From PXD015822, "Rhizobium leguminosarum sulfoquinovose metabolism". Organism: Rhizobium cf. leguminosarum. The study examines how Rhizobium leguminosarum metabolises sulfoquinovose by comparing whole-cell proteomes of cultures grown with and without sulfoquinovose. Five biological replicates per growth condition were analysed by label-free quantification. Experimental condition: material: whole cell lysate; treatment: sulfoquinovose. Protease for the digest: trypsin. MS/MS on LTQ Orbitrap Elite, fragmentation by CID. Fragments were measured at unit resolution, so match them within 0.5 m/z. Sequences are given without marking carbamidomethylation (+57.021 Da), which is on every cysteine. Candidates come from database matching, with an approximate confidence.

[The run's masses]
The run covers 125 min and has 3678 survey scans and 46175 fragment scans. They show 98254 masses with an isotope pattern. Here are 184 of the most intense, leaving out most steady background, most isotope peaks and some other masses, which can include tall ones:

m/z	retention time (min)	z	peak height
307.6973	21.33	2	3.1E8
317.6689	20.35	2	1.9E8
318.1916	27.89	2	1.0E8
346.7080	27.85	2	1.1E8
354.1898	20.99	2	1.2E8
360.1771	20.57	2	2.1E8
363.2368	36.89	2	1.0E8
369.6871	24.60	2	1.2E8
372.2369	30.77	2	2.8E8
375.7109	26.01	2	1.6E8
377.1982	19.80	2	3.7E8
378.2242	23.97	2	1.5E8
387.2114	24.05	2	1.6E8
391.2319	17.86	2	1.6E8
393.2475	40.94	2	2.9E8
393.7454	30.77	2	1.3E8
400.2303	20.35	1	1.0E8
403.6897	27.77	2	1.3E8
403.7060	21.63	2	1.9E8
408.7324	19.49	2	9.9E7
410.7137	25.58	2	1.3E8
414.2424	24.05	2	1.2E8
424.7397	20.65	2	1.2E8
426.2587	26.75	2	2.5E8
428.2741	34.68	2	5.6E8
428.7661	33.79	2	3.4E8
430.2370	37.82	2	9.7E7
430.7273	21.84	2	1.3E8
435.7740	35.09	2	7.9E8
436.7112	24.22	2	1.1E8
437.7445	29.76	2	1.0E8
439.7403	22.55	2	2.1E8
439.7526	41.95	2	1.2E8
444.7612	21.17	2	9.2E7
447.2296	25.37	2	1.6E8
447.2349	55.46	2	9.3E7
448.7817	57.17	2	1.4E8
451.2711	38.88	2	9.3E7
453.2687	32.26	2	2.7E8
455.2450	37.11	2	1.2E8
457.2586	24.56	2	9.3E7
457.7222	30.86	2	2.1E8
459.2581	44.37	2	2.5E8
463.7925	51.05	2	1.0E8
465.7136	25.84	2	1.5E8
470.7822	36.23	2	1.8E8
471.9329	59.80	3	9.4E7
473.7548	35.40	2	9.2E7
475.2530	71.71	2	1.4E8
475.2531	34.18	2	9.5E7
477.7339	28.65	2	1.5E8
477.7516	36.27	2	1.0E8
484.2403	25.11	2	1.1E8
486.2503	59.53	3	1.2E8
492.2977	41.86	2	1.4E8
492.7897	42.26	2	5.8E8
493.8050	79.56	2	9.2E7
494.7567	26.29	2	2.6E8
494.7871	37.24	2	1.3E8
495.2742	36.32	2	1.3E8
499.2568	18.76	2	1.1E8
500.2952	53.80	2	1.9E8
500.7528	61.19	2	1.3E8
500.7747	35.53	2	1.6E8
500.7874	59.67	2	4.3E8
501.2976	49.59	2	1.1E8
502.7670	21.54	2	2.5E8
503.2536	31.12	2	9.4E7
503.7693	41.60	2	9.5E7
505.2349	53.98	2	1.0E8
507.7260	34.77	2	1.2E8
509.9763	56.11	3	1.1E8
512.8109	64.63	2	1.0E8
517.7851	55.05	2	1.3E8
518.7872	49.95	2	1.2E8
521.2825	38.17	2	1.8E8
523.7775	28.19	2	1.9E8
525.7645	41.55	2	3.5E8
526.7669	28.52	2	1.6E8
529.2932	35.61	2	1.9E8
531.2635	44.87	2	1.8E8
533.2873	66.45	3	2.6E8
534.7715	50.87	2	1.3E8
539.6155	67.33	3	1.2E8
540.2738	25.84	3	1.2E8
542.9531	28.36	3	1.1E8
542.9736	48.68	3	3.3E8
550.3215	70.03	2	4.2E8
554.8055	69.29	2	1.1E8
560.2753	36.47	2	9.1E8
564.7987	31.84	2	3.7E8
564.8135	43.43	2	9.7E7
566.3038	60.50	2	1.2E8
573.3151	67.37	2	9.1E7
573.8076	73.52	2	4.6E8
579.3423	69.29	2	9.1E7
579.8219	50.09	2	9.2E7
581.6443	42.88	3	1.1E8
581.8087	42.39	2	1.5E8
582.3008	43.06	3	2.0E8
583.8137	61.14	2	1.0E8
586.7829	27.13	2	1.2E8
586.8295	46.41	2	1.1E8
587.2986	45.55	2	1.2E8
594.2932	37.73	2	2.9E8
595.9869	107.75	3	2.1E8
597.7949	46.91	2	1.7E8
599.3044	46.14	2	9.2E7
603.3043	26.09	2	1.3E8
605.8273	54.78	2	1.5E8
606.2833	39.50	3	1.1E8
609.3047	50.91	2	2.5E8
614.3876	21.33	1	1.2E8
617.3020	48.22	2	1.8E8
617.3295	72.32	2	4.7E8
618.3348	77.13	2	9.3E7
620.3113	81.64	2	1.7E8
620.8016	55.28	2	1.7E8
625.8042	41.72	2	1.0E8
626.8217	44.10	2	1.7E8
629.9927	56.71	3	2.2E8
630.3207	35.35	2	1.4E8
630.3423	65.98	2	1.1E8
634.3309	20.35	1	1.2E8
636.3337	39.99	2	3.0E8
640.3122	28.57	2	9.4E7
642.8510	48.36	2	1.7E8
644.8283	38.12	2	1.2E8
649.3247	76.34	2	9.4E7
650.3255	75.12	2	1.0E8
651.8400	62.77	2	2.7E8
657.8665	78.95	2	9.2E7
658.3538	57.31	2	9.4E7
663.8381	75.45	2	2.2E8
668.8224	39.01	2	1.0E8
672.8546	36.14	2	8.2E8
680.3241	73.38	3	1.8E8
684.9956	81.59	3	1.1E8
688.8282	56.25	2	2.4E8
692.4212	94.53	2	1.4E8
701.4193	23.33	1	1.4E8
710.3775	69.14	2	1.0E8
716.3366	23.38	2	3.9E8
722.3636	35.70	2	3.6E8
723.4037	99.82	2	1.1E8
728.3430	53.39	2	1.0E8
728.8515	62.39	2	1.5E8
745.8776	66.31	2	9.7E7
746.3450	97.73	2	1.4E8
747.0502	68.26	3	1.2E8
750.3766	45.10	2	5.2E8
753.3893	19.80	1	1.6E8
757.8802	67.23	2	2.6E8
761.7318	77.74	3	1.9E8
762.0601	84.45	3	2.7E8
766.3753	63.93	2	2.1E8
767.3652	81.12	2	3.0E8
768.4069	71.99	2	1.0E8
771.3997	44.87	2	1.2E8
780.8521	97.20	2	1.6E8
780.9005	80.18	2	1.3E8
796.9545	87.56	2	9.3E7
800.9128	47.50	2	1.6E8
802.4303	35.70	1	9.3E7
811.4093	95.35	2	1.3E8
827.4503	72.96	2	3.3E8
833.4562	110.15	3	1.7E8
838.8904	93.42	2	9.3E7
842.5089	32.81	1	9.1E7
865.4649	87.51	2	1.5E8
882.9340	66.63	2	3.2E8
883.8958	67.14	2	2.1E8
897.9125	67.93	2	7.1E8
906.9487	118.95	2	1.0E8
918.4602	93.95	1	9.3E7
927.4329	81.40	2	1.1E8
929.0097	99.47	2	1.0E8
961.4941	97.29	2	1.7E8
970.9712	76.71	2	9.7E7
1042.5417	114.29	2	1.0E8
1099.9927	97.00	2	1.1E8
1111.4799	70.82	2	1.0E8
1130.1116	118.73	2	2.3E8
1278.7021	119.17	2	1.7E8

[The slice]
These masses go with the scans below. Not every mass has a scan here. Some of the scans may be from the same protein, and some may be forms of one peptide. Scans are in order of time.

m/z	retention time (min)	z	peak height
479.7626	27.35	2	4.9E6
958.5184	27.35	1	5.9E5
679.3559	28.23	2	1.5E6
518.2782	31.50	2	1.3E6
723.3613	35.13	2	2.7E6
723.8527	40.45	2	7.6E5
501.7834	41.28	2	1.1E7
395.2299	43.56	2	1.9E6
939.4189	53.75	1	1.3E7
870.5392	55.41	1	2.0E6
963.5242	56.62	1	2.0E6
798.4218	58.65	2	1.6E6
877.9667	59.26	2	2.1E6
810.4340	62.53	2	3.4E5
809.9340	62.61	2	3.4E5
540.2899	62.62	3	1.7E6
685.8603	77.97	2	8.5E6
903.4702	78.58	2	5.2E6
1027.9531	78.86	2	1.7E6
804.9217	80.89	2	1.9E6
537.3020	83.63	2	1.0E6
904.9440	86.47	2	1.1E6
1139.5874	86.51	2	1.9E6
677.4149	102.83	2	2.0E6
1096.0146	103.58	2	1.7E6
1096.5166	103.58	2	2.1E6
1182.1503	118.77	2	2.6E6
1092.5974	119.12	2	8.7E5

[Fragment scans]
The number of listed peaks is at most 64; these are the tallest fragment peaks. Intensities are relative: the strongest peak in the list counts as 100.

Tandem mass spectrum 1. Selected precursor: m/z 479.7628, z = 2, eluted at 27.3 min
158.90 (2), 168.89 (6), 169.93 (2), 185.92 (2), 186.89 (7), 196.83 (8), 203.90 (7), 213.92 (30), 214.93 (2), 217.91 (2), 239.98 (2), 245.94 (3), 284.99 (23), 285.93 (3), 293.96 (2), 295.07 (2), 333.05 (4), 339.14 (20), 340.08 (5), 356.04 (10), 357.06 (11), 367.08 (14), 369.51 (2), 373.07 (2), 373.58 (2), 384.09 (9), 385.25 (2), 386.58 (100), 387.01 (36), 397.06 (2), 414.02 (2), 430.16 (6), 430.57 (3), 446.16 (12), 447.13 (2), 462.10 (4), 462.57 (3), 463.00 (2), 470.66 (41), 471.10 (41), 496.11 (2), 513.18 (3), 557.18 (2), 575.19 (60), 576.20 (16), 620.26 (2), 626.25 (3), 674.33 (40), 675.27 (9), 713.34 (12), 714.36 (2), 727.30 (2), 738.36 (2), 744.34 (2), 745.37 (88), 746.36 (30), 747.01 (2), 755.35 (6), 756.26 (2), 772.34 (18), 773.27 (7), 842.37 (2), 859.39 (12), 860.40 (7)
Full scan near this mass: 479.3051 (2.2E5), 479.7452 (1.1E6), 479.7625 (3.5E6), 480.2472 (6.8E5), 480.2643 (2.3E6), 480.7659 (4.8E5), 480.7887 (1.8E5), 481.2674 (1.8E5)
Explained peaks: 203.90: y2 +GK; 333.05: y3 +E; 446.16: y4 +L; 575.19: y5 +E; 674.33: y6 +V; 745.37: y7 +A; 859.39: y8 +N; 430.16: y8²⁺; 213.92: b2 +VN; 284.99: b3 +A; 384.09: b4 +V; 513.18: b5 +E; 626.25: b6 +L; 755.35: b7 +E; 557.18: y5-H2O; 842.37: y8-NH3; 367.08: b4-NH3; 738.36: b7-NH3; 356.04: a4; 471.10: precursor-H2O²⁺; 385.25: b4 13C; 447.13: y4 13C; 576.20: y5 13C; 675.27: y6 13C; 746.36: y7 13C; 756.26: b7 13C; 860.40: y8 13C
Call: VNAVELEGK (confident)

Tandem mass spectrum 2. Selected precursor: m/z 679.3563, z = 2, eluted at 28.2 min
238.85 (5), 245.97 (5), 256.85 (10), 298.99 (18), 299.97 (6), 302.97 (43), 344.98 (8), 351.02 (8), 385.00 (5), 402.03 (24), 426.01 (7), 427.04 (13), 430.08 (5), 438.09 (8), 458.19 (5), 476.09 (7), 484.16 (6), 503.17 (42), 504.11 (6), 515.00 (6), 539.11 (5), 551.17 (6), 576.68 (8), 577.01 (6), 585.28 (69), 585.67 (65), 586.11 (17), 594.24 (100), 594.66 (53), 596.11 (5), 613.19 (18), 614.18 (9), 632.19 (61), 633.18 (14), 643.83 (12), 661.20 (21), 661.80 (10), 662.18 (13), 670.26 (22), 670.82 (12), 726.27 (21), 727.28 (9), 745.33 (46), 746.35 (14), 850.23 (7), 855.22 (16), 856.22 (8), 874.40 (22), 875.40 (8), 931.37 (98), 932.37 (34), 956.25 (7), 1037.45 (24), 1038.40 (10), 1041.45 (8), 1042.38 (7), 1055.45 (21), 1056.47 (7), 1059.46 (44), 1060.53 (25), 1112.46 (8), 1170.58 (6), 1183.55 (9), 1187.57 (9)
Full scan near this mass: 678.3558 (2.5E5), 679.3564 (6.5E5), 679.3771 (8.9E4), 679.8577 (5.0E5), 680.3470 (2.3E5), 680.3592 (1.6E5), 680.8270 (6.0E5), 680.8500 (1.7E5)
Explained peaks: 245.97: y2 +AR; 302.97: y3 +G; 402.03: y4 +V; 503.17: y5 +T; 632.19: y6 +E; 745.33: y7 +I; 874.40: y8 +E; 931.37: y9 +G; 1059.46: y10 +Q; 1187.57: y11 +Q; 594.24: y11²⁺; 643.83: y12²⁺ +V; 298.99: b3 +AVQ; 427.04: b4 +Q; 484.16: b5 +G; 613.19: b6 +E; 726.27: b7 +I; 855.22: b8 +E; 956.25: b9 +T; 1055.45: b10 +V; 1112.46: b11 +G; 1183.55: b12 +A; 1041.45: y10-H2O; 596.11: b6-NH3; 1037.45: b10-H2O; 670.26: precursor-H2O²⁺; 504.11: y5 13C; 633.18: y6 13C; 746.35: y7 13C; 856.22: b8 13C; 875.40: y8 13C; 932.37: y9 13C; 1056.47: b10 13C; 1060.53: y10 13C
Call: AVQQGEIETVGAR (confident)

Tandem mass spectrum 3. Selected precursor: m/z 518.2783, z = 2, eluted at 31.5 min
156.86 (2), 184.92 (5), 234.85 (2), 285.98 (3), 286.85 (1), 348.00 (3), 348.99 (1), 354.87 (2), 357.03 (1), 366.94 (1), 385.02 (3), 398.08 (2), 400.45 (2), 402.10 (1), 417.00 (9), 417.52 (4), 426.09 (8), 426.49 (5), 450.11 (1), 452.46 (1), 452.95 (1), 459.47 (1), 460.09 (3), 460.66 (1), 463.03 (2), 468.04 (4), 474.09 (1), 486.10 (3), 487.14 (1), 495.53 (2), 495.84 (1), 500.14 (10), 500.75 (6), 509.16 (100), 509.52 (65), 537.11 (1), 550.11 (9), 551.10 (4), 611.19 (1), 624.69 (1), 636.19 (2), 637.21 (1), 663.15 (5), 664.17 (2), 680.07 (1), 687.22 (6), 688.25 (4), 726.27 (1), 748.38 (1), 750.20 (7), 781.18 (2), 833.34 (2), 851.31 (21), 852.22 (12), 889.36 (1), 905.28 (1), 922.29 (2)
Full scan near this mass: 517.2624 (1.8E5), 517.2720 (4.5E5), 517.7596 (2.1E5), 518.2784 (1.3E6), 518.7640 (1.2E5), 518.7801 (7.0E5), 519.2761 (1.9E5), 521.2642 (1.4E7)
Explained peaks: 463.03: y4; 550.11: y5 +S; 663.15: y6 +I; 750.20: y7 +S; 851.31: y8 +T; 426.09: y8²⁺; 922.29: y9 +A; 184.92: b2 +IA; 285.98: b3 +T; 486.10: b5 +SI; 687.22: b7 +SN; 417.00: y8-H2O²⁺; 468.04: b5-H2O; 156.86: a2; 509.16: precursor-H2O²⁺; 487.14: b5 13C; 551.10: y5 13C; 664.17: y6 13C; 688.25: b7 13C; 852.22: y8 13C
Call: IATSISNAMK (confident)

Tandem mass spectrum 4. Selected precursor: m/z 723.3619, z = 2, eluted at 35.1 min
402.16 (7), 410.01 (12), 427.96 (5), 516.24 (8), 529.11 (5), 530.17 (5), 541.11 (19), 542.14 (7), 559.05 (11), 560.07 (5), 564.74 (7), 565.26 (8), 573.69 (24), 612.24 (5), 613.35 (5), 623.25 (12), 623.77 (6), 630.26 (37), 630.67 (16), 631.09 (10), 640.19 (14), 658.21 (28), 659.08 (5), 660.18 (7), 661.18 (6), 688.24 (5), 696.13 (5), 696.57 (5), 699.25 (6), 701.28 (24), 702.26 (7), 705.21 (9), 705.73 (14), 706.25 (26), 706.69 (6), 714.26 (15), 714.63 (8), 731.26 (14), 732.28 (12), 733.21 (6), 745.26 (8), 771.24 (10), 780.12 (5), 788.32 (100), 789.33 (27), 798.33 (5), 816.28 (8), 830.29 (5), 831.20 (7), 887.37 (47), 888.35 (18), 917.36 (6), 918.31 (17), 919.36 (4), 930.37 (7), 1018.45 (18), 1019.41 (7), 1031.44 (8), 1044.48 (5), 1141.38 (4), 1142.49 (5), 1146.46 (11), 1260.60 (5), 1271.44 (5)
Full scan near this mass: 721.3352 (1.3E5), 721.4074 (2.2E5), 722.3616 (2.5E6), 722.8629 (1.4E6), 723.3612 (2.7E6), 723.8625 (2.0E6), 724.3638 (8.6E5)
Explained peaks: 402.16: y3 +NLR; 516.24: y4 +N; 630.26: y5 +N; 701.28: y6 +A; 788.32: y7 +S; 887.37: y8 +V; 1018.45: y9 +M; 1146.46: y10 +Q; 573.69: y10²⁺; 623.25: y11²⁺ +V; 559.05: b5; 658.21: b6 +V; 745.26: b7 +S; 816.28: b8 +A; 930.37: b9 +N; 1044.48: b10 +N; 1271.44: b12 +NL; 612.24: y5-H2O; 771.24: y7-NH3; 410.01: b4-H2O; 541.11: b5-H2O; 640.19: b6-H2O; 798.33: b8-H2O; 1141.38: b11-NH3; 714.26: precursor-H2O²⁺; 560.07: b5 13C; 659.08: b6 13C; 702.26: y6 13C; 789.33: y7 13C; 888.35: y8 13C; 1019.41: y9 13C
Call: EAVQMVSANNNLR (confident)

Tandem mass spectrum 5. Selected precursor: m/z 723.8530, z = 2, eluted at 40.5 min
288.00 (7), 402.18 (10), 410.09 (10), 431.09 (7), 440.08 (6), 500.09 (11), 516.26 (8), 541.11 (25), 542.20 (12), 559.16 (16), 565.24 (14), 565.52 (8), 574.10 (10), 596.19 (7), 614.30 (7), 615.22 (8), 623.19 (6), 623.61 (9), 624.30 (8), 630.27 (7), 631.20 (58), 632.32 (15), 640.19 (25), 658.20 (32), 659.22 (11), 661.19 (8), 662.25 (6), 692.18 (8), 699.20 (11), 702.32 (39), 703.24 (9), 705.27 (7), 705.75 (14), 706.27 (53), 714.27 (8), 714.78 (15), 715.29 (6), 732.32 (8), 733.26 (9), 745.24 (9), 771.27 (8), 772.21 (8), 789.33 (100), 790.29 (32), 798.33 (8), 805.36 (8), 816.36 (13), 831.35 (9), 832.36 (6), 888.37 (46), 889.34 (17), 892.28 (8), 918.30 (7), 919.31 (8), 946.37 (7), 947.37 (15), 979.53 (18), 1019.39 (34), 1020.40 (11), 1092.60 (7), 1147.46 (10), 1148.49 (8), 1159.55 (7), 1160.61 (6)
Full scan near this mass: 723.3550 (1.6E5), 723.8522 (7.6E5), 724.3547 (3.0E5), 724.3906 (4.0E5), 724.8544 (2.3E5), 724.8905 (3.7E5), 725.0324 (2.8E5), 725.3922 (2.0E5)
Relative to scan 4, this peptide measures about 0.98 Da heavier. The peaks in common include that scan's b5, b6, b7, b8, y3, y4 and y10²⁺.
Explained peaks: 288.00: y2 +LR; 402.18: y3 +N; 516.26: y4 +N; 631.20: y5 +N[Deamidated]; 702.32: y6 +A; 789.33: y7 +S; 888.37: y8 +V; 1019.39: y9 +M; 1147.46: y10 +Q; 574.10: y10²⁺; 559.16: b5; 658.20: b6 +V; 745.24: b7 +S; 816.36: b8 +A; 1159.55: b11 +N[Deamidated]NN; 614.30: y5-NH3; 771.27: y7-H2O; 565.24: y10-H2O²⁺; 410.09: b4-H2O; 541.11: b5-H2O; 640.19: b6-H2O; 798.33: b8-H2O; 630.27: a6; 714.78: precursor-H2O²⁺; 632.32: y5 13C; 659.22: b6 13C; 703.24: y6 13C; 790.29: y7 13C; 889.34: y8 13C; 1020.40: y9 13C; 1148.49: y10 13C; 1160.61: b11 13C
Call: EAVQMVSAN[Deamidated]NNLR (likely); EAVQMVSANN[Deamidated]NLR (unlikely); EAVQMVSANNN[Deamidated]LR (unlikely)

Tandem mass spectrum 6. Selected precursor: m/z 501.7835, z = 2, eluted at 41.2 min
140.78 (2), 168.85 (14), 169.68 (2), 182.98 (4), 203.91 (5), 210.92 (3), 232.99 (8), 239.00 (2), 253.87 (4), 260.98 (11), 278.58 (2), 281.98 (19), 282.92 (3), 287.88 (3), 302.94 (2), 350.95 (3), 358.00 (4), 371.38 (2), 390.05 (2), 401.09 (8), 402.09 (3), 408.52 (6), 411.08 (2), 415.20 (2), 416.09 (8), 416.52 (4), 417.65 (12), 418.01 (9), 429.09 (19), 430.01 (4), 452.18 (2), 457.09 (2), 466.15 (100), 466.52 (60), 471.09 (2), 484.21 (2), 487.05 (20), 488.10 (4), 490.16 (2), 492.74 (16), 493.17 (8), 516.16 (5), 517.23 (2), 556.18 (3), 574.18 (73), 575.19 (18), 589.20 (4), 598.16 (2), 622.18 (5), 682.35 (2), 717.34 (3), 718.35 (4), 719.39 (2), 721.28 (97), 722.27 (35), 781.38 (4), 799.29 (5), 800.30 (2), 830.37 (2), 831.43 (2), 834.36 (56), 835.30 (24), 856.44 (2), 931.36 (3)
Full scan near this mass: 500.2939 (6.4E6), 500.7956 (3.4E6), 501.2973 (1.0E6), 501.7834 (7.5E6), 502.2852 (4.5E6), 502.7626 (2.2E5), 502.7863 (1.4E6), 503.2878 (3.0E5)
Explained peaks: 203.91: y2 +GK; 302.94: y3 +V; 390.05: y4 +S; 487.05: y5 +P; 574.18: y6 +S; 721.28: y7 +F; 834.36: y8 +I; 417.65: y8²⁺; 931.36: y9 +P; 466.15: y9²⁺; 168.85: b2 +AP; 281.98: b3 +I; 429.09: b4 +F; 516.16: b5 +S; 799.29: b8 +PSV; 556.18: y6-H2O; 411.08: b4-H2O; 781.38: b8-H2O; 401.09: a4; 492.74: precursor-H2O²⁺; 430.01: b4 13C; 488.10: y5 13C; 517.23: b5 13C; 575.19: y6 13C; 722.27: y7 13C; 800.30: b8 13C; 835.30: y8 13C
Call: APIFSPSVGK (confident)

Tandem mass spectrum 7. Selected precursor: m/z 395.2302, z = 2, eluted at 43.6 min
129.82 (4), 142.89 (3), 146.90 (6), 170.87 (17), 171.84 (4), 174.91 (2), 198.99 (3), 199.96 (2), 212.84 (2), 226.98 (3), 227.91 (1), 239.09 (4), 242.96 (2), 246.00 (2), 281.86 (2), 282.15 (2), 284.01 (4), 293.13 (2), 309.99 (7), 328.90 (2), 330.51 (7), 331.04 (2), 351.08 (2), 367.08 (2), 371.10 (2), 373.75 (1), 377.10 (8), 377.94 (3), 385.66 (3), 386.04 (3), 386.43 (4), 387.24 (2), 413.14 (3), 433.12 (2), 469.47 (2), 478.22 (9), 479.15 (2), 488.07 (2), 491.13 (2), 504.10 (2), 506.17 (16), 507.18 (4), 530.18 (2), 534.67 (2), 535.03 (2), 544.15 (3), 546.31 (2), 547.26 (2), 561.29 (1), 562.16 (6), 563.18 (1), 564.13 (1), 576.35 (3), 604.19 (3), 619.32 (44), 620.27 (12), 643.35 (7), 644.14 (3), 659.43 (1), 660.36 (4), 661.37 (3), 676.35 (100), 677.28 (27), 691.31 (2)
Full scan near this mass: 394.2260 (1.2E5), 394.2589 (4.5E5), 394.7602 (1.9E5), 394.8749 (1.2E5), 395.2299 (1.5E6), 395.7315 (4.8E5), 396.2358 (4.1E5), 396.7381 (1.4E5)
Explained peaks: 146.90: y1 +K; 377.10: y3 +MV; 506.17: y4 +E; 619.32: y5 +L; 676.35: y6 +G; 170.87: b2 +IG; 284.01: b3 +L; 413.14: b4 +E; 544.15: b5 +M; 643.35: b6 +V; 142.89: a2; 507.18: y4 13C; 620.27: y5 13C; 677.28: y6 13C
Call: IGLEMVK (confident)

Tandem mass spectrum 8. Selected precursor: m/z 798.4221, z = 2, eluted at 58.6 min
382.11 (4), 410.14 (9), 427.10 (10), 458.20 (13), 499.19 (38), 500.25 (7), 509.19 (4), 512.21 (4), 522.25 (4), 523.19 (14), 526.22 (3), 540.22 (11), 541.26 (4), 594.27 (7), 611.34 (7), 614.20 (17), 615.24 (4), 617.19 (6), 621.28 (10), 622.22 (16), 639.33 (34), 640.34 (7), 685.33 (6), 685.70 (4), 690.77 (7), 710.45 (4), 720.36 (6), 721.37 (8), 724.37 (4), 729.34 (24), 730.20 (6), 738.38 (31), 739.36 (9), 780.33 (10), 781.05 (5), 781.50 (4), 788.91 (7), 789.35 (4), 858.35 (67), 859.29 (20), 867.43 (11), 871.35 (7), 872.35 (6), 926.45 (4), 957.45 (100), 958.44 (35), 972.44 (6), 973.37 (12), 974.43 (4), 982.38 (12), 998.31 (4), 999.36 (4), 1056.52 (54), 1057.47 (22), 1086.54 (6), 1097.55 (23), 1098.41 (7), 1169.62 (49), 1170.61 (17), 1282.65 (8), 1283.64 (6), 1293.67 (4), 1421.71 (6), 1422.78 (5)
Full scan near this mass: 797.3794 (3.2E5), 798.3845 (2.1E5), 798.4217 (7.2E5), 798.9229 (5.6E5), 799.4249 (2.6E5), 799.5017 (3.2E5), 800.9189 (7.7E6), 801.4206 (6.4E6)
Explained peaks: 499.19: y4; 614.20: y5 +D; 729.34: y6 +D; 858.35: y7 +E; 957.45: y8 +V; 1056.52: y9 +V; 1169.62: y10 +L; 1282.65: y11 +I; 427.10: b5; 540.22: b6 +L; 639.33: b7 +V; 738.38: b8 +V; 867.43: b9 +E; 982.38: b10 +D; 1097.55: b11 +D; 1293.67: b13 +PV; 1421.71: b14 +Q; 410.14: b5-NH3; 522.25: b6-H2O; 523.19: b6-NH3; 621.28: b7-H2O; 622.22: b7-NH3; 720.36: b8-H2O; 721.37: b8-NH3; 512.21: a6; 611.34: a7; 710.45: a8; 789.35: precursor-H2O²⁺; 500.25: y4 13C; 541.26: b6 13C; 615.24: y5 13C; 640.34: b7 13C; 730.20: y6 13C; 739.36: b8 13C; 859.29: y7 13C; 958.44: y8 13C; 1057.47: y9 13C; 1098.41: b11 13C; 1170.61: y10 13C; 1283.64: y11 13C; 1422.78: b14 13C
Call: GAGQILVVEDDPVQR (confident)

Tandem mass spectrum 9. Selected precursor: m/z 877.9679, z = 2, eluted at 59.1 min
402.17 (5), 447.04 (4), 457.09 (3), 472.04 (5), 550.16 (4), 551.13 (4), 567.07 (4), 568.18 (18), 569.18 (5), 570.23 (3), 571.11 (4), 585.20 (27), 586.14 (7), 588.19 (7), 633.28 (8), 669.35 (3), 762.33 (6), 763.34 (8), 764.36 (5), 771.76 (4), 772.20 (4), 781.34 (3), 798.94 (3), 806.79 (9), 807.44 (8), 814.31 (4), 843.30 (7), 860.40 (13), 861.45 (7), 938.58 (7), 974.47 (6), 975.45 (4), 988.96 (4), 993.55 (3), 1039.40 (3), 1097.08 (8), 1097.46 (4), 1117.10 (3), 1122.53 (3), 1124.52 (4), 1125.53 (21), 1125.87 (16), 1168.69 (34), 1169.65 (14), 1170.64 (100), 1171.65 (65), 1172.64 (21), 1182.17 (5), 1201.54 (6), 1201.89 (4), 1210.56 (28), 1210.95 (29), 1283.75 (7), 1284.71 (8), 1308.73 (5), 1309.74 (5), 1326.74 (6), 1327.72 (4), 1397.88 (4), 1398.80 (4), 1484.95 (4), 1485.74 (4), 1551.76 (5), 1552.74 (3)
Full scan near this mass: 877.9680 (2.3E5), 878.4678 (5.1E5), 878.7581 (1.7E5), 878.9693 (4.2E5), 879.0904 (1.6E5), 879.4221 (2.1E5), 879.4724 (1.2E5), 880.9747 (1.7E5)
Explained peaks: 633.28: y7; 762.33: y8 +E; 974.47: y10 +VL; 1170.64: y12 +PV; 1283.75: y13 +I; 1397.88: y14 +N; 1484.95: y15 +S; 806.79: y16²⁺ +Q; 472.04: b5; 585.20: b6 +I; 781.34: b8 +PV; 993.55: b10 +VL; 1122.53: b11 +E; 1308.73: b13 +GE; 1551.76: b16 +SGV; 568.18: b6-NH3; 763.34: b8-H2O; 569.18: b6-NH3 13C; 586.14: b6 13C; 1171.65: y12 13C; 1309.74: b13 13C; 1398.80: y14 13C; 1552.74: b16 13C
Call: AAQSNIPVVLEGESGVGK (confident)

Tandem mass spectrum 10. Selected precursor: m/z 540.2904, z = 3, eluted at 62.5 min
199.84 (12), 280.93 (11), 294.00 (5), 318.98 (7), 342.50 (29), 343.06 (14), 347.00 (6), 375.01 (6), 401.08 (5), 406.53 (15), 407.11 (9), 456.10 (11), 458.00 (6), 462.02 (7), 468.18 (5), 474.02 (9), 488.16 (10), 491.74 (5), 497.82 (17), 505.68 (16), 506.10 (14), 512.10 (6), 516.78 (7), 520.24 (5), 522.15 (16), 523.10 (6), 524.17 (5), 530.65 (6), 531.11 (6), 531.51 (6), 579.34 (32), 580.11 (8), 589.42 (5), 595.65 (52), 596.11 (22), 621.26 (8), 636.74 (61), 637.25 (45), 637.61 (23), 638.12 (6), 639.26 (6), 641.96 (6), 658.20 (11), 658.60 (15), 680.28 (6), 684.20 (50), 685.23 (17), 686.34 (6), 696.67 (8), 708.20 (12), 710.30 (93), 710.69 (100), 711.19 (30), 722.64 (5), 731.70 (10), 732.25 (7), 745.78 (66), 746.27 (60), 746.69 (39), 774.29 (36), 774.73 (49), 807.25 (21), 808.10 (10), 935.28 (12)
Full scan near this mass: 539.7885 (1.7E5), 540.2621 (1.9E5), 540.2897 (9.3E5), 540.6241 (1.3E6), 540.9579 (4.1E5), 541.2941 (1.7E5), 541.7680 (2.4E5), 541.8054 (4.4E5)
Explained peaks: 401.08: y3 +PER; 488.16: y4 +S; 684.20: y6 +PV; 407.11: y7²⁺ +K; 456.10: y8²⁺ +V; 505.68: y9²⁺ +V; 579.34: y10²⁺ +F; 636.74: y11²⁺ +D; 710.69: y12²⁺ +F; 474.02: y12³⁺; 745.78: y13²⁺ +A; 774.73: y14²⁺ +G; 347.00: b4; 462.02: b5 +D; 708.20: b7 +FV; 807.25: b8 +V; 658.60: b13²⁺; 685.23: y6 13C; 808.10: b8 13C
Call: AGAFDFVVKPVSPER (confident)

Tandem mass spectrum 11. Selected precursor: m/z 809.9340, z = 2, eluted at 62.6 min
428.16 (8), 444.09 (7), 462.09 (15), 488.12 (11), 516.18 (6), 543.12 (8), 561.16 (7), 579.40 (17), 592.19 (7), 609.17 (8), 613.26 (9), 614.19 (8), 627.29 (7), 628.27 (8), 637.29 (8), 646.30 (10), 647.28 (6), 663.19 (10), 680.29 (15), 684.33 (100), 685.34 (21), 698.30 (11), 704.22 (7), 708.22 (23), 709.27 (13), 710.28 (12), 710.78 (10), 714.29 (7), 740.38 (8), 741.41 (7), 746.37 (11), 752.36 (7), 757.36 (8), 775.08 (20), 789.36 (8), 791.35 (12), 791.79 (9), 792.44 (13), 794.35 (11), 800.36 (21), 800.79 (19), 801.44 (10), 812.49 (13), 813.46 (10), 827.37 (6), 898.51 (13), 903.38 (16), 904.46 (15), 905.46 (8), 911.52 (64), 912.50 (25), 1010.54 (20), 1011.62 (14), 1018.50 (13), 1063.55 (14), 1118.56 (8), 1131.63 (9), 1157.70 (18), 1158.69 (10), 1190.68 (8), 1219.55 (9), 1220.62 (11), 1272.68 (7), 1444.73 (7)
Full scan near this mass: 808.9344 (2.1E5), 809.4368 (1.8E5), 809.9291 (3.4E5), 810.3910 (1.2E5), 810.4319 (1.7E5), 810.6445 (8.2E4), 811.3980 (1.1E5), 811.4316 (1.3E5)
Same neutral mass as scan 10, in a different charge state and at about the same time. Shared peaks include that scan's b5, b7, y4, y6 and y10²⁺.
Explained peaks: 488.12: y4; 684.33: y6 +PV; 812.49: y7 +K; 911.52: y8 +V; 1010.54: y9 +V; 1157.70: y10 +F; 579.40: y10²⁺; 1272.68: y11 +D; 462.09: b5; 609.17: b6 +F; 708.22: b7 +V; 1131.63: b11; 1444.73: b14 +SPE; 794.35: y7-H2O; 444.09: b5-H2O; 592.19: b6-NH3; 789.36: b8-H2O; 800.79: precursor-H2O²⁺; 685.34: y6 13C; 709.27: b7 13C; 912.50: y8 13C; 1011.62: y9 13C; 1158.69: y10 13C
Call: AGAFDFVVKPVSPER (confident)

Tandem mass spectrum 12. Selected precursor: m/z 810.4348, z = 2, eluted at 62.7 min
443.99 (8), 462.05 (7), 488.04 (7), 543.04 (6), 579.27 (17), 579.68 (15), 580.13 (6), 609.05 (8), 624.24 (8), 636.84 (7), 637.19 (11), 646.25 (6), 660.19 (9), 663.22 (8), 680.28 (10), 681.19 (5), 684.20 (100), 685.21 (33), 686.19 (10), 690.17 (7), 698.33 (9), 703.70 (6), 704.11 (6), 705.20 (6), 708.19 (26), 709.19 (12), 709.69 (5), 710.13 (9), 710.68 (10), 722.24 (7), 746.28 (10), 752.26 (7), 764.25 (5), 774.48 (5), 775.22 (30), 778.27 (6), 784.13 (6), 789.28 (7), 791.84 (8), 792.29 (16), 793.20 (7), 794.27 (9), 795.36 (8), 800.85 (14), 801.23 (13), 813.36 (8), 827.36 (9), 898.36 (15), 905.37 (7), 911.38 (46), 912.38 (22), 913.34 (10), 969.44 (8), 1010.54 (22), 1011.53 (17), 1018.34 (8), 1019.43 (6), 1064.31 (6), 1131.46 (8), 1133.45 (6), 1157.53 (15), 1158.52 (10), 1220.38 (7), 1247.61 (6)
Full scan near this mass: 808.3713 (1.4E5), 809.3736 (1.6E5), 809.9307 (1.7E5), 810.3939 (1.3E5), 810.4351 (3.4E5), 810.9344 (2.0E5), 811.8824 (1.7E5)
Explained peaks: 488.04: y4; 684.20: y6 +PV; 911.38: y8 +VK; 1010.54: y9 +V; 1157.53: y10 +F; 579.27: y10²⁺; 636.84: y11²⁺ +D; 774.48: y14²⁺ +GAF; 462.05: b5; 609.05: b6 +F; 708.19: b7 +V; 1131.46: b11; 443.99: b5-H2O; 690.17: b7-H2O; 789.28: b8-H2O; 800.85: precursor-H2O²⁺; 685.21: y6 13C; 709.19: b7 13C; 912.38: y8 13C; 1011.53: y9 13C; 1158.52: y10 13C
Call: AGAFDFVVKPVSPER picked at isotope +1 (confident)

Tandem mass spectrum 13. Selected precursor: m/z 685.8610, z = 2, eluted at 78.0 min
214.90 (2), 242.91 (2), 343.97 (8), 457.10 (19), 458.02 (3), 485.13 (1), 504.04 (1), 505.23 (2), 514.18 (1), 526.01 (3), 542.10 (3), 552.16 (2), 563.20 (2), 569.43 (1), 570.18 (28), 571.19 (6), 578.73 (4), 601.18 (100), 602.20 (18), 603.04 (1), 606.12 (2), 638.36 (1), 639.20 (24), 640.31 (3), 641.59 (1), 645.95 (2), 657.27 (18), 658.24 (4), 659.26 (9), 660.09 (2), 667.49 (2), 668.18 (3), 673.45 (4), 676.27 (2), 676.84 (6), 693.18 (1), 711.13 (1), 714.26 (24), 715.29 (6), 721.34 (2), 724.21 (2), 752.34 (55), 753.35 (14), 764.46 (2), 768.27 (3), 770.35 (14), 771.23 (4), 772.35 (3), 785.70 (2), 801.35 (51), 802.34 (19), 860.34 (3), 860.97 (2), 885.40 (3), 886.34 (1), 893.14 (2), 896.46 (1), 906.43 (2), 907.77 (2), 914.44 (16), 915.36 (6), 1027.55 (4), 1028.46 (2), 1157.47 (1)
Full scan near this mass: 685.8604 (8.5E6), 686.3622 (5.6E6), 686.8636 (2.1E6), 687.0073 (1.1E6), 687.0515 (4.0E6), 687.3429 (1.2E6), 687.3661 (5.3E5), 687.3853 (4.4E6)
Explained peaks: 601.18: y5; 714.26: y6 +I; 801.35: y7 +S; 914.44: y8 +L; 1027.55: y9 +L; 578.73: y10²⁺ +E; 343.97: b3 +DVE; 457.10: b4 +L; 570.18: b5 +L; 657.27: b6 +S; 770.35: b7 +I; 505.23: y9-H2O²⁺; 639.20: b6-H2O; 752.34: b7-H2O; 676.84: precursor-H2O²⁺; 458.02: b4 13C; 571.19: b5 13C; 602.20: y5 13C; 640.31: b6-H2O 13C; 658.24: b6 13C; 715.29: y6 13C; 753.35: b7-H2O 13C; 771.23: b7 13C; 802.34: y7 13C; 915.36: y8 13C; 1028.46: y9 13C
Call: DVELLSIPEAER (possible); DVELLSLPEAER (possible)

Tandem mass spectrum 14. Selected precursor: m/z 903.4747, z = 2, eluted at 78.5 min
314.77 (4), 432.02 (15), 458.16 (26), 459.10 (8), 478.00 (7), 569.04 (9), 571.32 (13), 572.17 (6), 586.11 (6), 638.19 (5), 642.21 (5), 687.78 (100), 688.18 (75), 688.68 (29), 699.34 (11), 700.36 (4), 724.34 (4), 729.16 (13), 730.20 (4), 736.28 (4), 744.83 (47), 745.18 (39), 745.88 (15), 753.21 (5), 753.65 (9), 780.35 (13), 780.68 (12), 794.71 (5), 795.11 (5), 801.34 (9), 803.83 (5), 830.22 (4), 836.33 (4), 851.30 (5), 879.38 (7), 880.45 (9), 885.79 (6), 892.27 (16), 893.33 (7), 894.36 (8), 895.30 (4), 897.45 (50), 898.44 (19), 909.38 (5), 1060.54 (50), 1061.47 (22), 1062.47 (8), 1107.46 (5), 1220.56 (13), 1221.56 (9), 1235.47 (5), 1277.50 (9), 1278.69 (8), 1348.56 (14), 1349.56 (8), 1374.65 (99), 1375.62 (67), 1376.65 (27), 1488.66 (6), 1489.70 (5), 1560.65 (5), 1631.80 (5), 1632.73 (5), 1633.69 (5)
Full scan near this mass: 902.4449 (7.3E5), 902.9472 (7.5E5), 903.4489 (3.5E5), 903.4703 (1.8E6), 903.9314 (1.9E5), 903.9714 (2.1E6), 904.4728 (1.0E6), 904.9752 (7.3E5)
Explained peaks: 458.16: y4; 571.32: y5 +I; 642.21: y6 +A; 699.34: y7 +G; 897.45: y9 +PT; 1060.54: y10 +Y; 1220.56: y11 +C; 1277.50: y12 +G; 1374.65: y13 +P; 687.78: y13²⁺; 1488.66: y14 +N; 744.83: y14²⁺; 780.35: y15²⁺ +A; 432.02: b4; 586.11: b6 +PG; 909.38: b8 +CY; 1107.46: b10 +PT; 1235.47: b12 +GA; 1348.56: b13 +I; 1631.80: b16 +GLI; 879.38: y9-H2O; 880.45: y9-NH3; 569.04: b6-NH3; 729.16: b7-NH3; 892.27: b8-NH3; 894.36: precursor-H2O²⁺; 459.10: y4 13C; 572.17: y5 13C; 700.36: y7 13C; 730.20: b7-NH3 13C; 893.33: b8-NH3 13C; 898.44: y9 13C; 1061.47: y10 13C; 1221.56: y11 13C; 1278.69: y12 13C; 1349.56: b13 13C; 1375.62: y13 13C; 1489.70: y14 13C; 1632.73: b16 13C
Call: FVANPGCYPTGAIGLIR (confident)

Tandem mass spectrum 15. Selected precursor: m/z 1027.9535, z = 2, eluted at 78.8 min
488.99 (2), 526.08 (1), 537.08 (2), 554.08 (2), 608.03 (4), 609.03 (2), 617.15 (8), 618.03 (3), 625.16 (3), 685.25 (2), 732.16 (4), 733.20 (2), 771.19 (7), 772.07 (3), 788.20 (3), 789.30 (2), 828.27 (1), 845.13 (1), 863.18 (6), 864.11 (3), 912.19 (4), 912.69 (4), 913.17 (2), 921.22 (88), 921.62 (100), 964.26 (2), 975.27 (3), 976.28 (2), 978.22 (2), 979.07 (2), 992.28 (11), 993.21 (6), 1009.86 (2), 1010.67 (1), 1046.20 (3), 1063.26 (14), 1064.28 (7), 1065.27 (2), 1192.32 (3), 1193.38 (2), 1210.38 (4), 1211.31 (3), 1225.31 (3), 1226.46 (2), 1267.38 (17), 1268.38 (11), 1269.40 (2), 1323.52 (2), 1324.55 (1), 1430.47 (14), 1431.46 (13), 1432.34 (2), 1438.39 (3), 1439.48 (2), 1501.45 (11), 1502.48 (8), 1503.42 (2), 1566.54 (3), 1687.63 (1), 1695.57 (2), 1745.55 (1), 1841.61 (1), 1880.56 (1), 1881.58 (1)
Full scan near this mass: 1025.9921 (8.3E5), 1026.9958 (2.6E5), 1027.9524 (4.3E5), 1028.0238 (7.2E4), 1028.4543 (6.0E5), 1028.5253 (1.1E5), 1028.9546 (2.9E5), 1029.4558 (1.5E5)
Explained peaks: 488.99: y4; 617.15: y6 +GA; 732.16: y7 +D; 863.18: y8 +M; 1063.26: y10 +AE; 1210.38: y11 +F; 1267.38: y12 +G; 1430.47: y13 +Y; 1501.45: y14 +A; 921.62: y17²⁺ +PGW; 978.22: y18²⁺ +N; 554.08: b5; 625.16: b6 +A; 788.20: b7 +Y; 1323.52: b12; 1438.39: b13 +D; 1566.54: b15 +GA; 537.08: b5-NH3; 608.03: b6-NH3; 771.19: b7-NH3; 992.28: y9 or b9; 609.03: b6-NH3 13C; 618.03: y6 13C; 733.20: y7 13C; 772.07: b7-NH3 13C; 789.30: b7 13C; 864.11: y8 13C; 1064.28: y10 13C; 1211.31: y11 13C; 1268.38: y12 13C; 1324.55: b12 13C; 1431.46: y13 13C; 1439.48: b13 13C; 1502.48: y14 13C
Call: VNPGWAYGFAEMDGAQADR (confident)

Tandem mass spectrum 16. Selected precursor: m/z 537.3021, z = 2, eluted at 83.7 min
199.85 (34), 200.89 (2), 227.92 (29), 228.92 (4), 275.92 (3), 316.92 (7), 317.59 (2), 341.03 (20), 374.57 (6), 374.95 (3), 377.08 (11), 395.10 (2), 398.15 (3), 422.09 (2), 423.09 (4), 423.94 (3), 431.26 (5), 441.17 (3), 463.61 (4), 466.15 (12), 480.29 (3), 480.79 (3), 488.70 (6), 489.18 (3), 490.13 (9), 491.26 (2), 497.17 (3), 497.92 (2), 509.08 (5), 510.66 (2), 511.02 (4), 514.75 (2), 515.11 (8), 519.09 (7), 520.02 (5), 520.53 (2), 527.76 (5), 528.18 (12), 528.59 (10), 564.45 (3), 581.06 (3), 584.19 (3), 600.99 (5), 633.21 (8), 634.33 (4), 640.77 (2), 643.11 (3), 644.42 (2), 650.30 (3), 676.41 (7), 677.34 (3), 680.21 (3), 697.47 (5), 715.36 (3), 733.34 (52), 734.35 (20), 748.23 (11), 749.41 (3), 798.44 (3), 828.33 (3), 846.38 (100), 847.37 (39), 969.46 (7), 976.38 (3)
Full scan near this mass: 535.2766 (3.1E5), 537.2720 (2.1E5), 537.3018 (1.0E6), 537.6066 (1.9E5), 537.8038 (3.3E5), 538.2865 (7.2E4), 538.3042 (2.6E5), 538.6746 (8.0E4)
Explained peaks: 275.92: y2 +EK; 377.08: y3 +T; 490.13: y4 +L; 733.34: y6 +GW; 846.38: y7 +L; 227.92: b2 +NI; 341.03: b3 +L; 398.15: b4 +G; 584.19: b5 +W; 697.47: b6 +L; 798.44: b7 +T; 715.36: y6-H2O; 828.33: y7-H2O; 680.21: b6-NH3; 199.85: a2; 528.18: precursor-H2O²⁺; 491.26: y4 13C; 734.35: y6 13C; 847.37: y7 13C
Call: NILGWLTEK (confident)

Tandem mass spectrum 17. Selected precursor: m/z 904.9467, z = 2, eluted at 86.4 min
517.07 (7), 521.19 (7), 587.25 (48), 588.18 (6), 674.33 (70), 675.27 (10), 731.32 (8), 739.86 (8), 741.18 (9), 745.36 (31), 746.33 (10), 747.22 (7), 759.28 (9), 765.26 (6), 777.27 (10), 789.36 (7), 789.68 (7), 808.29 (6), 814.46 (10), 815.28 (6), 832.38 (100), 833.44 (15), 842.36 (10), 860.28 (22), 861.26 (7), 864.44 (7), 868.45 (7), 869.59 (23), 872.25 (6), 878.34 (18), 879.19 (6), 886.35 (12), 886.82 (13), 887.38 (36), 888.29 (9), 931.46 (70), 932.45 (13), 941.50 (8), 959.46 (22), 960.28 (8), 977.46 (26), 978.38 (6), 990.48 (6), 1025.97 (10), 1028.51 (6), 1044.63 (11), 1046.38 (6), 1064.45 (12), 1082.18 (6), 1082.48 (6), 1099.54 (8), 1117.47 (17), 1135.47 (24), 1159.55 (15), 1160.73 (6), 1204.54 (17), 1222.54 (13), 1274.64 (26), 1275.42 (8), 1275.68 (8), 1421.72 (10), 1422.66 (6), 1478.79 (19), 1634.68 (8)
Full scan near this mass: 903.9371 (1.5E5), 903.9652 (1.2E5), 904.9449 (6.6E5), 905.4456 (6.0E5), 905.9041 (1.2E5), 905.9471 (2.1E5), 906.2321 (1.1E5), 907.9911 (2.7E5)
Explained peaks: 587.25: y5; 674.33: y6 +S; 745.36: y7 +A; 832.38: y8 +S; 931.46: y9 +V; 1044.63: y10 +I; 1159.55: y11 +D; 1274.64: y12 +D; 1421.72: y13 +F; 1478.79: y14 +G; 739.86: y14²⁺; 789.36: y15²⁺ +V; 765.26: b8; 878.34: b9 +I; 977.46: b10 +V; 1064.45: b11 +S; 1135.47: b12 +A; 1222.54: b13 +S; 1634.68: b17; 814.46: y8-H2O; 517.07: b6-H2O; 860.28: b9-H2O; 959.46: b10-H2O; 1046.38: b11-H2O; 1117.47: b12-H2O; 1204.54: b13-H2O; 588.18: y5 13C; 675.27: y6 13C; 746.33: y7 13C; 833.44: y8 13C; 861.26: b9-H2O 13C; 879.19: b9 13C; 932.45: y9 13C; 960.28: b10-H2O 13C; 978.38: b10 13C; 1160.73: y11 13C; 1422.66: y13 13C
Call: SGSVGFDDIVSASPAMLR (possible); SGSVGFDDIVSASPAMIR (possible)

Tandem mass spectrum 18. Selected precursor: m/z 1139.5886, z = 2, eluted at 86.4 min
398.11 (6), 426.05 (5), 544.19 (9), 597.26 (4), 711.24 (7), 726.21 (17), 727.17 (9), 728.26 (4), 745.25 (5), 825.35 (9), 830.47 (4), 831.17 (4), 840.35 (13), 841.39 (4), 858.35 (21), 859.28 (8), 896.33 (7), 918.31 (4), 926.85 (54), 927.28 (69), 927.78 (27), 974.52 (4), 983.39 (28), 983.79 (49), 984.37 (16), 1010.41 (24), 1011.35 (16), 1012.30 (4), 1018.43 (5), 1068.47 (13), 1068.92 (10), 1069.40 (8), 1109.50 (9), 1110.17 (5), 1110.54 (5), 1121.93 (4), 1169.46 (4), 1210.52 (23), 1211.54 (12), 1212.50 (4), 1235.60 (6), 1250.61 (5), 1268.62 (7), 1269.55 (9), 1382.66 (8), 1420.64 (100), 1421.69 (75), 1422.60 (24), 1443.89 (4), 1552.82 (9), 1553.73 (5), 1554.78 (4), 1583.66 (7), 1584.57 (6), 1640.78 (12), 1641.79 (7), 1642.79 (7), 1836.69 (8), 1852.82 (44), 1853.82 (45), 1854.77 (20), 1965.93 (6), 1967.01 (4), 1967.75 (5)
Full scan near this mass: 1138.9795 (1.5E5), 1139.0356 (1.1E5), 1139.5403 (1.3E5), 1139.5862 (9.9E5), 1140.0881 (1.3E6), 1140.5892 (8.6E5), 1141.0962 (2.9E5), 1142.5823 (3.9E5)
Explained peaks: 726.21: y8; 825.35: y9 +V; 896.33: y10 +A; 1010.41: y11 +N; 1109.50: y12 +V; 1210.52: y13 +T; 1420.64: y15 +PI; 1583.66: y16 +Y; 1640.78: y17 +G; 1852.82: y19 +PD; 927.28: y19²⁺; 1965.93: y20 +L; 983.79: y20²⁺; 1068.92: y22²⁺ +GI; 426.05: b5; 858.35: b9; 1068.47: b11 +PI; 1169.46: b12 +T; 1268.62: b13 +V; 1382.66: b14 +N; 1552.82: b16 +AV; 974.52: y20-H2O²⁺; 840.35: b9-H2O; 1250.61: b13-H2O; 398.11: a5; 830.47: a9; 727.17: y8 13C; 841.39: b9-H2O 13C; 859.28: b9 13C; 1011.35: y11 13C; 1211.54: y13 13C; 1421.69: y15 13C; 1553.73: b16 13C; 1584.57: y16 13C; 1641.79: y17 13C; 1853.82: y19 13C; 1967.01: y20 13C
Call: AAGILPDGYPITVNAVSGYTGGGK (probable)

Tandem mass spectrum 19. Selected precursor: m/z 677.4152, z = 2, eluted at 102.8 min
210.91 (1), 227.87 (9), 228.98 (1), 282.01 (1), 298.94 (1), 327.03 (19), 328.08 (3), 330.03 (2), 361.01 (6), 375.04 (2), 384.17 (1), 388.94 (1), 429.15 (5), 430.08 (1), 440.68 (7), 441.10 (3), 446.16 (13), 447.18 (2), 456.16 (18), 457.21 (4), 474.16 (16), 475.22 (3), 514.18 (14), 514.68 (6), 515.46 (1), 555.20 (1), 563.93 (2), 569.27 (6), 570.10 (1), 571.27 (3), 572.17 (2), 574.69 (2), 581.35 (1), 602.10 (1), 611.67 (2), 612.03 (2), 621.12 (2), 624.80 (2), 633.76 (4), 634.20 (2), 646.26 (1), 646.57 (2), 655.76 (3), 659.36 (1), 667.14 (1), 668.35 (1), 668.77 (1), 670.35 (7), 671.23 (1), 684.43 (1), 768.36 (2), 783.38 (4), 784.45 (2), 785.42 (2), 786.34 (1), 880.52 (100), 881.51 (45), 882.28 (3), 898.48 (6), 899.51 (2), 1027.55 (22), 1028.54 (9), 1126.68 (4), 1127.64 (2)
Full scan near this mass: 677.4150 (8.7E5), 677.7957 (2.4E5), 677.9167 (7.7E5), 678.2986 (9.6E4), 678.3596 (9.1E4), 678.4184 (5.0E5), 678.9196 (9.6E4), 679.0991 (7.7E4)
Explained peaks: 569.27: y5; 670.35: y6 +T; 783.38: y7 +I; 880.52: y8 +P; 440.68: y8²⁺; 1027.55: y9 +F; 514.18: y9²⁺; 1126.68: y10 +V; 227.87: b2 +LN; 327.03: b3 +V; 474.16: b4 +F; 571.27: b5 +P; 785.42: b7 +IT; 898.48: b8 +I; 446.16: a4; 456.16: y4 or b4-H2O; 475.22: b4 13C; 570.10: y5 13C; 671.23: y6 13C; 784.45: y7 13C; 786.34: b7 13C; 881.51: y8 13C; 899.51: b8 13C; 1028.54: y9 13C; 1127.64: y10 13C
Call: LNVFPITIPALR (confident)

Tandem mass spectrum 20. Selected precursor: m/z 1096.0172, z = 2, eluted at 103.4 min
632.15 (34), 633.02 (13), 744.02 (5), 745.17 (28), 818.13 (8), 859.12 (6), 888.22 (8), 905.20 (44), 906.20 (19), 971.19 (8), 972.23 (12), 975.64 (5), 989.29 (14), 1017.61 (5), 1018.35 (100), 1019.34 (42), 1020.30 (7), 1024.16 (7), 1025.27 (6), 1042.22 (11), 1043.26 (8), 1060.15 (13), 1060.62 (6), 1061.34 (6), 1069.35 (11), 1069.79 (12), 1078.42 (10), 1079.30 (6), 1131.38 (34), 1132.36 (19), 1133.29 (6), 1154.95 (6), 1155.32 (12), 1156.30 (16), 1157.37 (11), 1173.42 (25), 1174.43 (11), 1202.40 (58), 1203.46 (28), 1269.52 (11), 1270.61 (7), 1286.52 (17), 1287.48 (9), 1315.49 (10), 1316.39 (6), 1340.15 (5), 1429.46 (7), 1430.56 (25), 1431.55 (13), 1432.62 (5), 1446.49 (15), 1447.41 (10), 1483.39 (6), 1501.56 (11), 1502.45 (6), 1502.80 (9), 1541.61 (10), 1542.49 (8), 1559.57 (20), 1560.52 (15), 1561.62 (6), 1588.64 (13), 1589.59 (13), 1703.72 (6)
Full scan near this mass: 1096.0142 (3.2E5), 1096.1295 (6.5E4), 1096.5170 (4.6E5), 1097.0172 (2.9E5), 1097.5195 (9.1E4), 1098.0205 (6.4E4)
Explained peaks: 632.15: y6; 745.17: y7 +L; 905.20: y8 +C; 1018.35: y9 +L; 1131.38: y10 +I; 1202.40: y11 +A; 1315.49: y12 +I; 1430.56: y13 +D; 1501.56: y14 +A; 1588.64: y15 +S; 989.29: b9; 1173.42: b11 +AI; 1286.52: b12 +L; 1446.49: b13 +C; 1559.57: b14 +L; 888.22: y8-NH3; 744.02: b7-NH3; 859.12: b8-NH3; 971.19: b9-H2O; 972.23: b9-NH3; 1042.22: b10-H2O; 1155.32: b11-H2O; 1156.30: b11-NH3; 1269.52: b12-NH3; 1429.46: b13-NH3; 1541.61: b14-H2O; 633.02: y6 13C; 906.20: y8 13C; 1019.34: y9 13C; 1132.36: y10 13C; 1157.37: b11-NH3 13C; 1174.43: b11 13C; 1203.46: y11 13C; 1270.61: b12-NH3 13C; 1287.48: b12 13C; 1316.39: y12 13C; 1431.55: y13 13C; 1447.41: b13 13C; 1502.45: y14 13C; 1560.52: b14 13C; 1589.59: y15 13C
Call: EDMLNSADIAILCLPDDASK (confident)

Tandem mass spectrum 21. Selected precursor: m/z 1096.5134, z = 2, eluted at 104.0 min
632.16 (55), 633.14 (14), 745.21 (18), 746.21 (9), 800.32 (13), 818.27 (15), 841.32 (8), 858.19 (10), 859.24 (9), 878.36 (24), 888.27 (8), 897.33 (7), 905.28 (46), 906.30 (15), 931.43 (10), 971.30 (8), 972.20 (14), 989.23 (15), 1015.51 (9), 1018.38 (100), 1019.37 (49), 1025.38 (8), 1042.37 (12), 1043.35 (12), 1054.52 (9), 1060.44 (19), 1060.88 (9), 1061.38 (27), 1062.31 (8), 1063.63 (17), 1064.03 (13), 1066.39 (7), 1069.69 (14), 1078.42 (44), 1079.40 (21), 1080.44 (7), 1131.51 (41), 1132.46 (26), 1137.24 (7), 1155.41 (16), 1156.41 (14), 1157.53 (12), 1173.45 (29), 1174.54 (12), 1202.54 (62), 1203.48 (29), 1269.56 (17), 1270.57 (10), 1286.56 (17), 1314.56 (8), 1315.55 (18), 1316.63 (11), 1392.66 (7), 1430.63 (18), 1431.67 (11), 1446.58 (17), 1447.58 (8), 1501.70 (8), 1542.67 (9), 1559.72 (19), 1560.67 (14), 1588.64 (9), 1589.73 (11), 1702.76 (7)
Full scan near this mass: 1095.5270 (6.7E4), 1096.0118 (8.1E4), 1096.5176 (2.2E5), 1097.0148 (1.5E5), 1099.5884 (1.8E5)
Explained peaks: 632.16: y6; 745.21: y7 +L; 905.28: y8 +C; 1018.38: y9 +L; 1131.51: y10 +I; 1202.54: y11 +A; 1315.55: y12 +I; 1430.63: y13 +D; 1501.70: y14 +A; 1588.64: y15 +S; 1702.76: y16 +N; 989.23: b9; 1060.44: b10 +A; 1173.45: b11 +I; 1286.56: b12 +L; 1446.58: b13 +C; 1559.72: b14 +L; 888.27: y8-NH3; 858.19: b8-H2O; 971.30: b9-H2O; 1042.37: b10-H2O; 1155.41: b11-H2O; 1269.56: b12-NH3; 1542.67: b14-NH3; 633.14: y6 13C; 746.21: y7 13C; 906.30: y8 13C; 1019.37: y9 13C; 1132.46: y10 13C; 1174.54: b11 13C; 1203.48: y11 13C; 1270.57: b12-NH3 13C; 1316.63: y12 13C; 1431.67: y13 13C; 1447.58: b13 13C; 1560.67: b14 13C; 1589.73: y15 13C
Call: EDMLNSADIAILCLPDDASK picked at isotope +1 (confident)

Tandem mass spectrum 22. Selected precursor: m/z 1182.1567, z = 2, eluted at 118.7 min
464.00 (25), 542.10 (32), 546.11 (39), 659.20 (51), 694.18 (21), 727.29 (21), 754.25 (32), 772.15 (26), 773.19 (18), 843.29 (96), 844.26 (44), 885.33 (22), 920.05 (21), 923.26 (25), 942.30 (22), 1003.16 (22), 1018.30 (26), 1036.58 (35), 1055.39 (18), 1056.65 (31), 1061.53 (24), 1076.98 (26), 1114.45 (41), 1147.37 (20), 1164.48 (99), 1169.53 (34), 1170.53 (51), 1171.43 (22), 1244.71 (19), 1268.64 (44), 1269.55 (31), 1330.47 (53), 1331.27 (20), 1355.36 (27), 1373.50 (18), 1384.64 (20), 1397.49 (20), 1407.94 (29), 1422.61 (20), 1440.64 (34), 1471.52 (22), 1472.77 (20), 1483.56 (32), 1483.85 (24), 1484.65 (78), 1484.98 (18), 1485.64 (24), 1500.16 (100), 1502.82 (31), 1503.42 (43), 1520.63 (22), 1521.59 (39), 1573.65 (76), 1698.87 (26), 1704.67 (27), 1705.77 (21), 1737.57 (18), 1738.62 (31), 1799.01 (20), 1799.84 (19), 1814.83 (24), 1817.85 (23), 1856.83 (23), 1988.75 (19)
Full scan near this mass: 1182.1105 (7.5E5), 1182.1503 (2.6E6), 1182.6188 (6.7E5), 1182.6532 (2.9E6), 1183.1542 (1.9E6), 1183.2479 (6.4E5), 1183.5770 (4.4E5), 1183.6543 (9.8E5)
Explained peaks: 546.11: y5; 659.20: y6 +L; 843.29: y8 +AL; 942.30: y9 +V; 1055.39: y10 +L; 1169.53: y11 +N; 1268.64: y12 +V; 1483.56: y14 +SQ; 1698.87: y17 +SGA; 1856.83: y19 +GT; 1520.63: b15; 1704.67: b17 +AL; 1817.85: b18 +L; 754.25: y7-H2O; 920.05: y19-H2O²⁺; 1573.65: b16-H2O; 844.26: y8 13C; 1269.55: y12 13C; 1705.77: b17 13C
Call: LFVFGTSGASQVNLVALLDNLGK (probable)

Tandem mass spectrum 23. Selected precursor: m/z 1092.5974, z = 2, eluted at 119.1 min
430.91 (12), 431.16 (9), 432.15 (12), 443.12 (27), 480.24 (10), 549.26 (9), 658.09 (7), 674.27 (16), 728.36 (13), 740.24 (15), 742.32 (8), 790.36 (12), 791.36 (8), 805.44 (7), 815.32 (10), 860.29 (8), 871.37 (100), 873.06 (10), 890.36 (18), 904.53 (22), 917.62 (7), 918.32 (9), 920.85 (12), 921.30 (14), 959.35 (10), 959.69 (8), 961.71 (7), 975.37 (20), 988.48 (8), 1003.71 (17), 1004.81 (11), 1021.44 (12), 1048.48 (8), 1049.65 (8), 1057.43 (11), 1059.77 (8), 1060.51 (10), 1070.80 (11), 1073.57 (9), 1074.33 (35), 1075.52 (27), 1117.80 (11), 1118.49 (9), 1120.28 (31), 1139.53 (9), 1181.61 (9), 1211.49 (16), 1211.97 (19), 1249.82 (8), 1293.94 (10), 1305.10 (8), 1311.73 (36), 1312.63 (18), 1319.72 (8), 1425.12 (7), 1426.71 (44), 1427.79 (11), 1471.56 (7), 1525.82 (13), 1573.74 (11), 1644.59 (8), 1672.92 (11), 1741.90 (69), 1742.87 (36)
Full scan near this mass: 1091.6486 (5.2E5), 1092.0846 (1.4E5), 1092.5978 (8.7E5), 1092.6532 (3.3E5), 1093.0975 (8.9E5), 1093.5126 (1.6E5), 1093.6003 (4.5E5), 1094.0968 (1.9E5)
Explained peaks: 432.15: y4; 674.27: y6 +LE; 860.29: y8 +SV; 959.35: y9 +V; 1311.73: y13; 1426.71: y14 +D; 1573.74: y15 +F; 1741.90: y17 +PA; 871.37: y17²⁺; 920.85: y18²⁺ +V; 443.12: b4; 740.24: b7-H2O; 1312.63: y13 13C; 1427.79: y14 13C; 1742.87: y17 13C
Call: TIEVPAFDPAALVSVLEGLSR (confident)

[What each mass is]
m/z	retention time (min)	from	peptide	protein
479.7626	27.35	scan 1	VNAVELEGK	argC
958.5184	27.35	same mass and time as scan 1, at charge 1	VNAVELEGK	argC
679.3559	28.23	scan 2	AVQQGEIETVGAR	DNA-binding transcriptional regulator NtrC (A0A1B1CBN0)
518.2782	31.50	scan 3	IATSISNAMK	DNA-binding transcriptional regulator NtrC (A0A1B1CBN0)
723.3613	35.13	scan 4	EAVQMVSANNNLR	a variant or close relative of argC
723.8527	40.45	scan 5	EAVQMVSAN[Deamidated]NNLR (site uncertain)	a variant or close relative of argC
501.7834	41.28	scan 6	APIFSPSVGK	argC
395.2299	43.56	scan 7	IGLEMVK	DNA-binding transcriptional regulator NtrC (A0A1B1CBN0)
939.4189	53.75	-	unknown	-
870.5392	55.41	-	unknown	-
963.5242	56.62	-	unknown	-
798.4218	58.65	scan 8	GAGQILVVEDDPVQR	DNA-binding transcriptional regulator NtrC (A0A1B1CBN0)
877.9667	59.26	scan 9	AAQSNIPVVLEGESGVGK	DNA-binding transcriptional regulator NtrC (A0A1B1CBN0)
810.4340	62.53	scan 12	AGAFDFVVKPVSPER picked at isotope +1	DNA-binding transcriptional regulator NtrC (A0A1B1CBN0)
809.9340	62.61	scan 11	AGAFDFVVKPVSPER	DNA-binding transcriptional regulator NtrC (A0A1B1CBN0)
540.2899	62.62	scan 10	AGAFDFVVKPVSPER	DNA-binding transcriptional regulator NtrC (A0A1B1CBN0)
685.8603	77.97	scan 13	DVELLSIPEAER (I or L uncertain)	argC
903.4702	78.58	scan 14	FVANPGCYPTGAIGLIR	argC
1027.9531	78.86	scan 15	VNPGWAYGFAEMDGAQADR	argC
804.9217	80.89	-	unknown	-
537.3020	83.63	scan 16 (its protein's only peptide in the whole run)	NILGWLTEK	Cytoplasmic protein (A0A179BNF3) (rests on one peptide)
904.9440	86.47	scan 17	SGSVGFDDIVSASPAMLR (I or L uncertain)	DNA-binding transcriptional regulator NtrC (A0A1B1CBN0)
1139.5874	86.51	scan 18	AAGILPDGYPITVNAVSGYTGGGK	a variant or close relative of argC
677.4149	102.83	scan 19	LNVFPITIPALR	DNA-binding transcriptional regulator NtrC (A0A1B1CBN0)
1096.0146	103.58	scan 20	EDMLNSADIAILCLPDDASK	argC
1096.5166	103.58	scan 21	EDMLNSADIAILCLPDDASK picked at isotope +1	argC
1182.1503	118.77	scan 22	LFVFGTSGASQVNLVALLDNLGK	a variant or close relative of argC
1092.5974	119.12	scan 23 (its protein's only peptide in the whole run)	TIEVPAFDPAALVSVLEGLSR	LacI family transcriptional regulator (A0A1L3ZFJ0) (rests on one peptide)

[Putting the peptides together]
- Scans 1, 4, 5, 6, 13, 14, 15, 18, 20, 21 and 22: 9 peptides of N-acetyl-gamma-glutamyl-phosphate reductase (argC, B5ZXZ1, Rhizobium leguminosarum) or of its close relatives.
- Scans 2, 3, 7, 8, 9, 10, 11, 12, 17 and 19: 8 peptides of DNA-binding transcriptional regulator NtrC (BA011_16400, A0A1B1CBN0, Rhizobium leguminosarum). These scans cover residues 9-23, 45-51, 105-129, 145-162, 170-187, 268-280 and 314-325 of its 515 residues.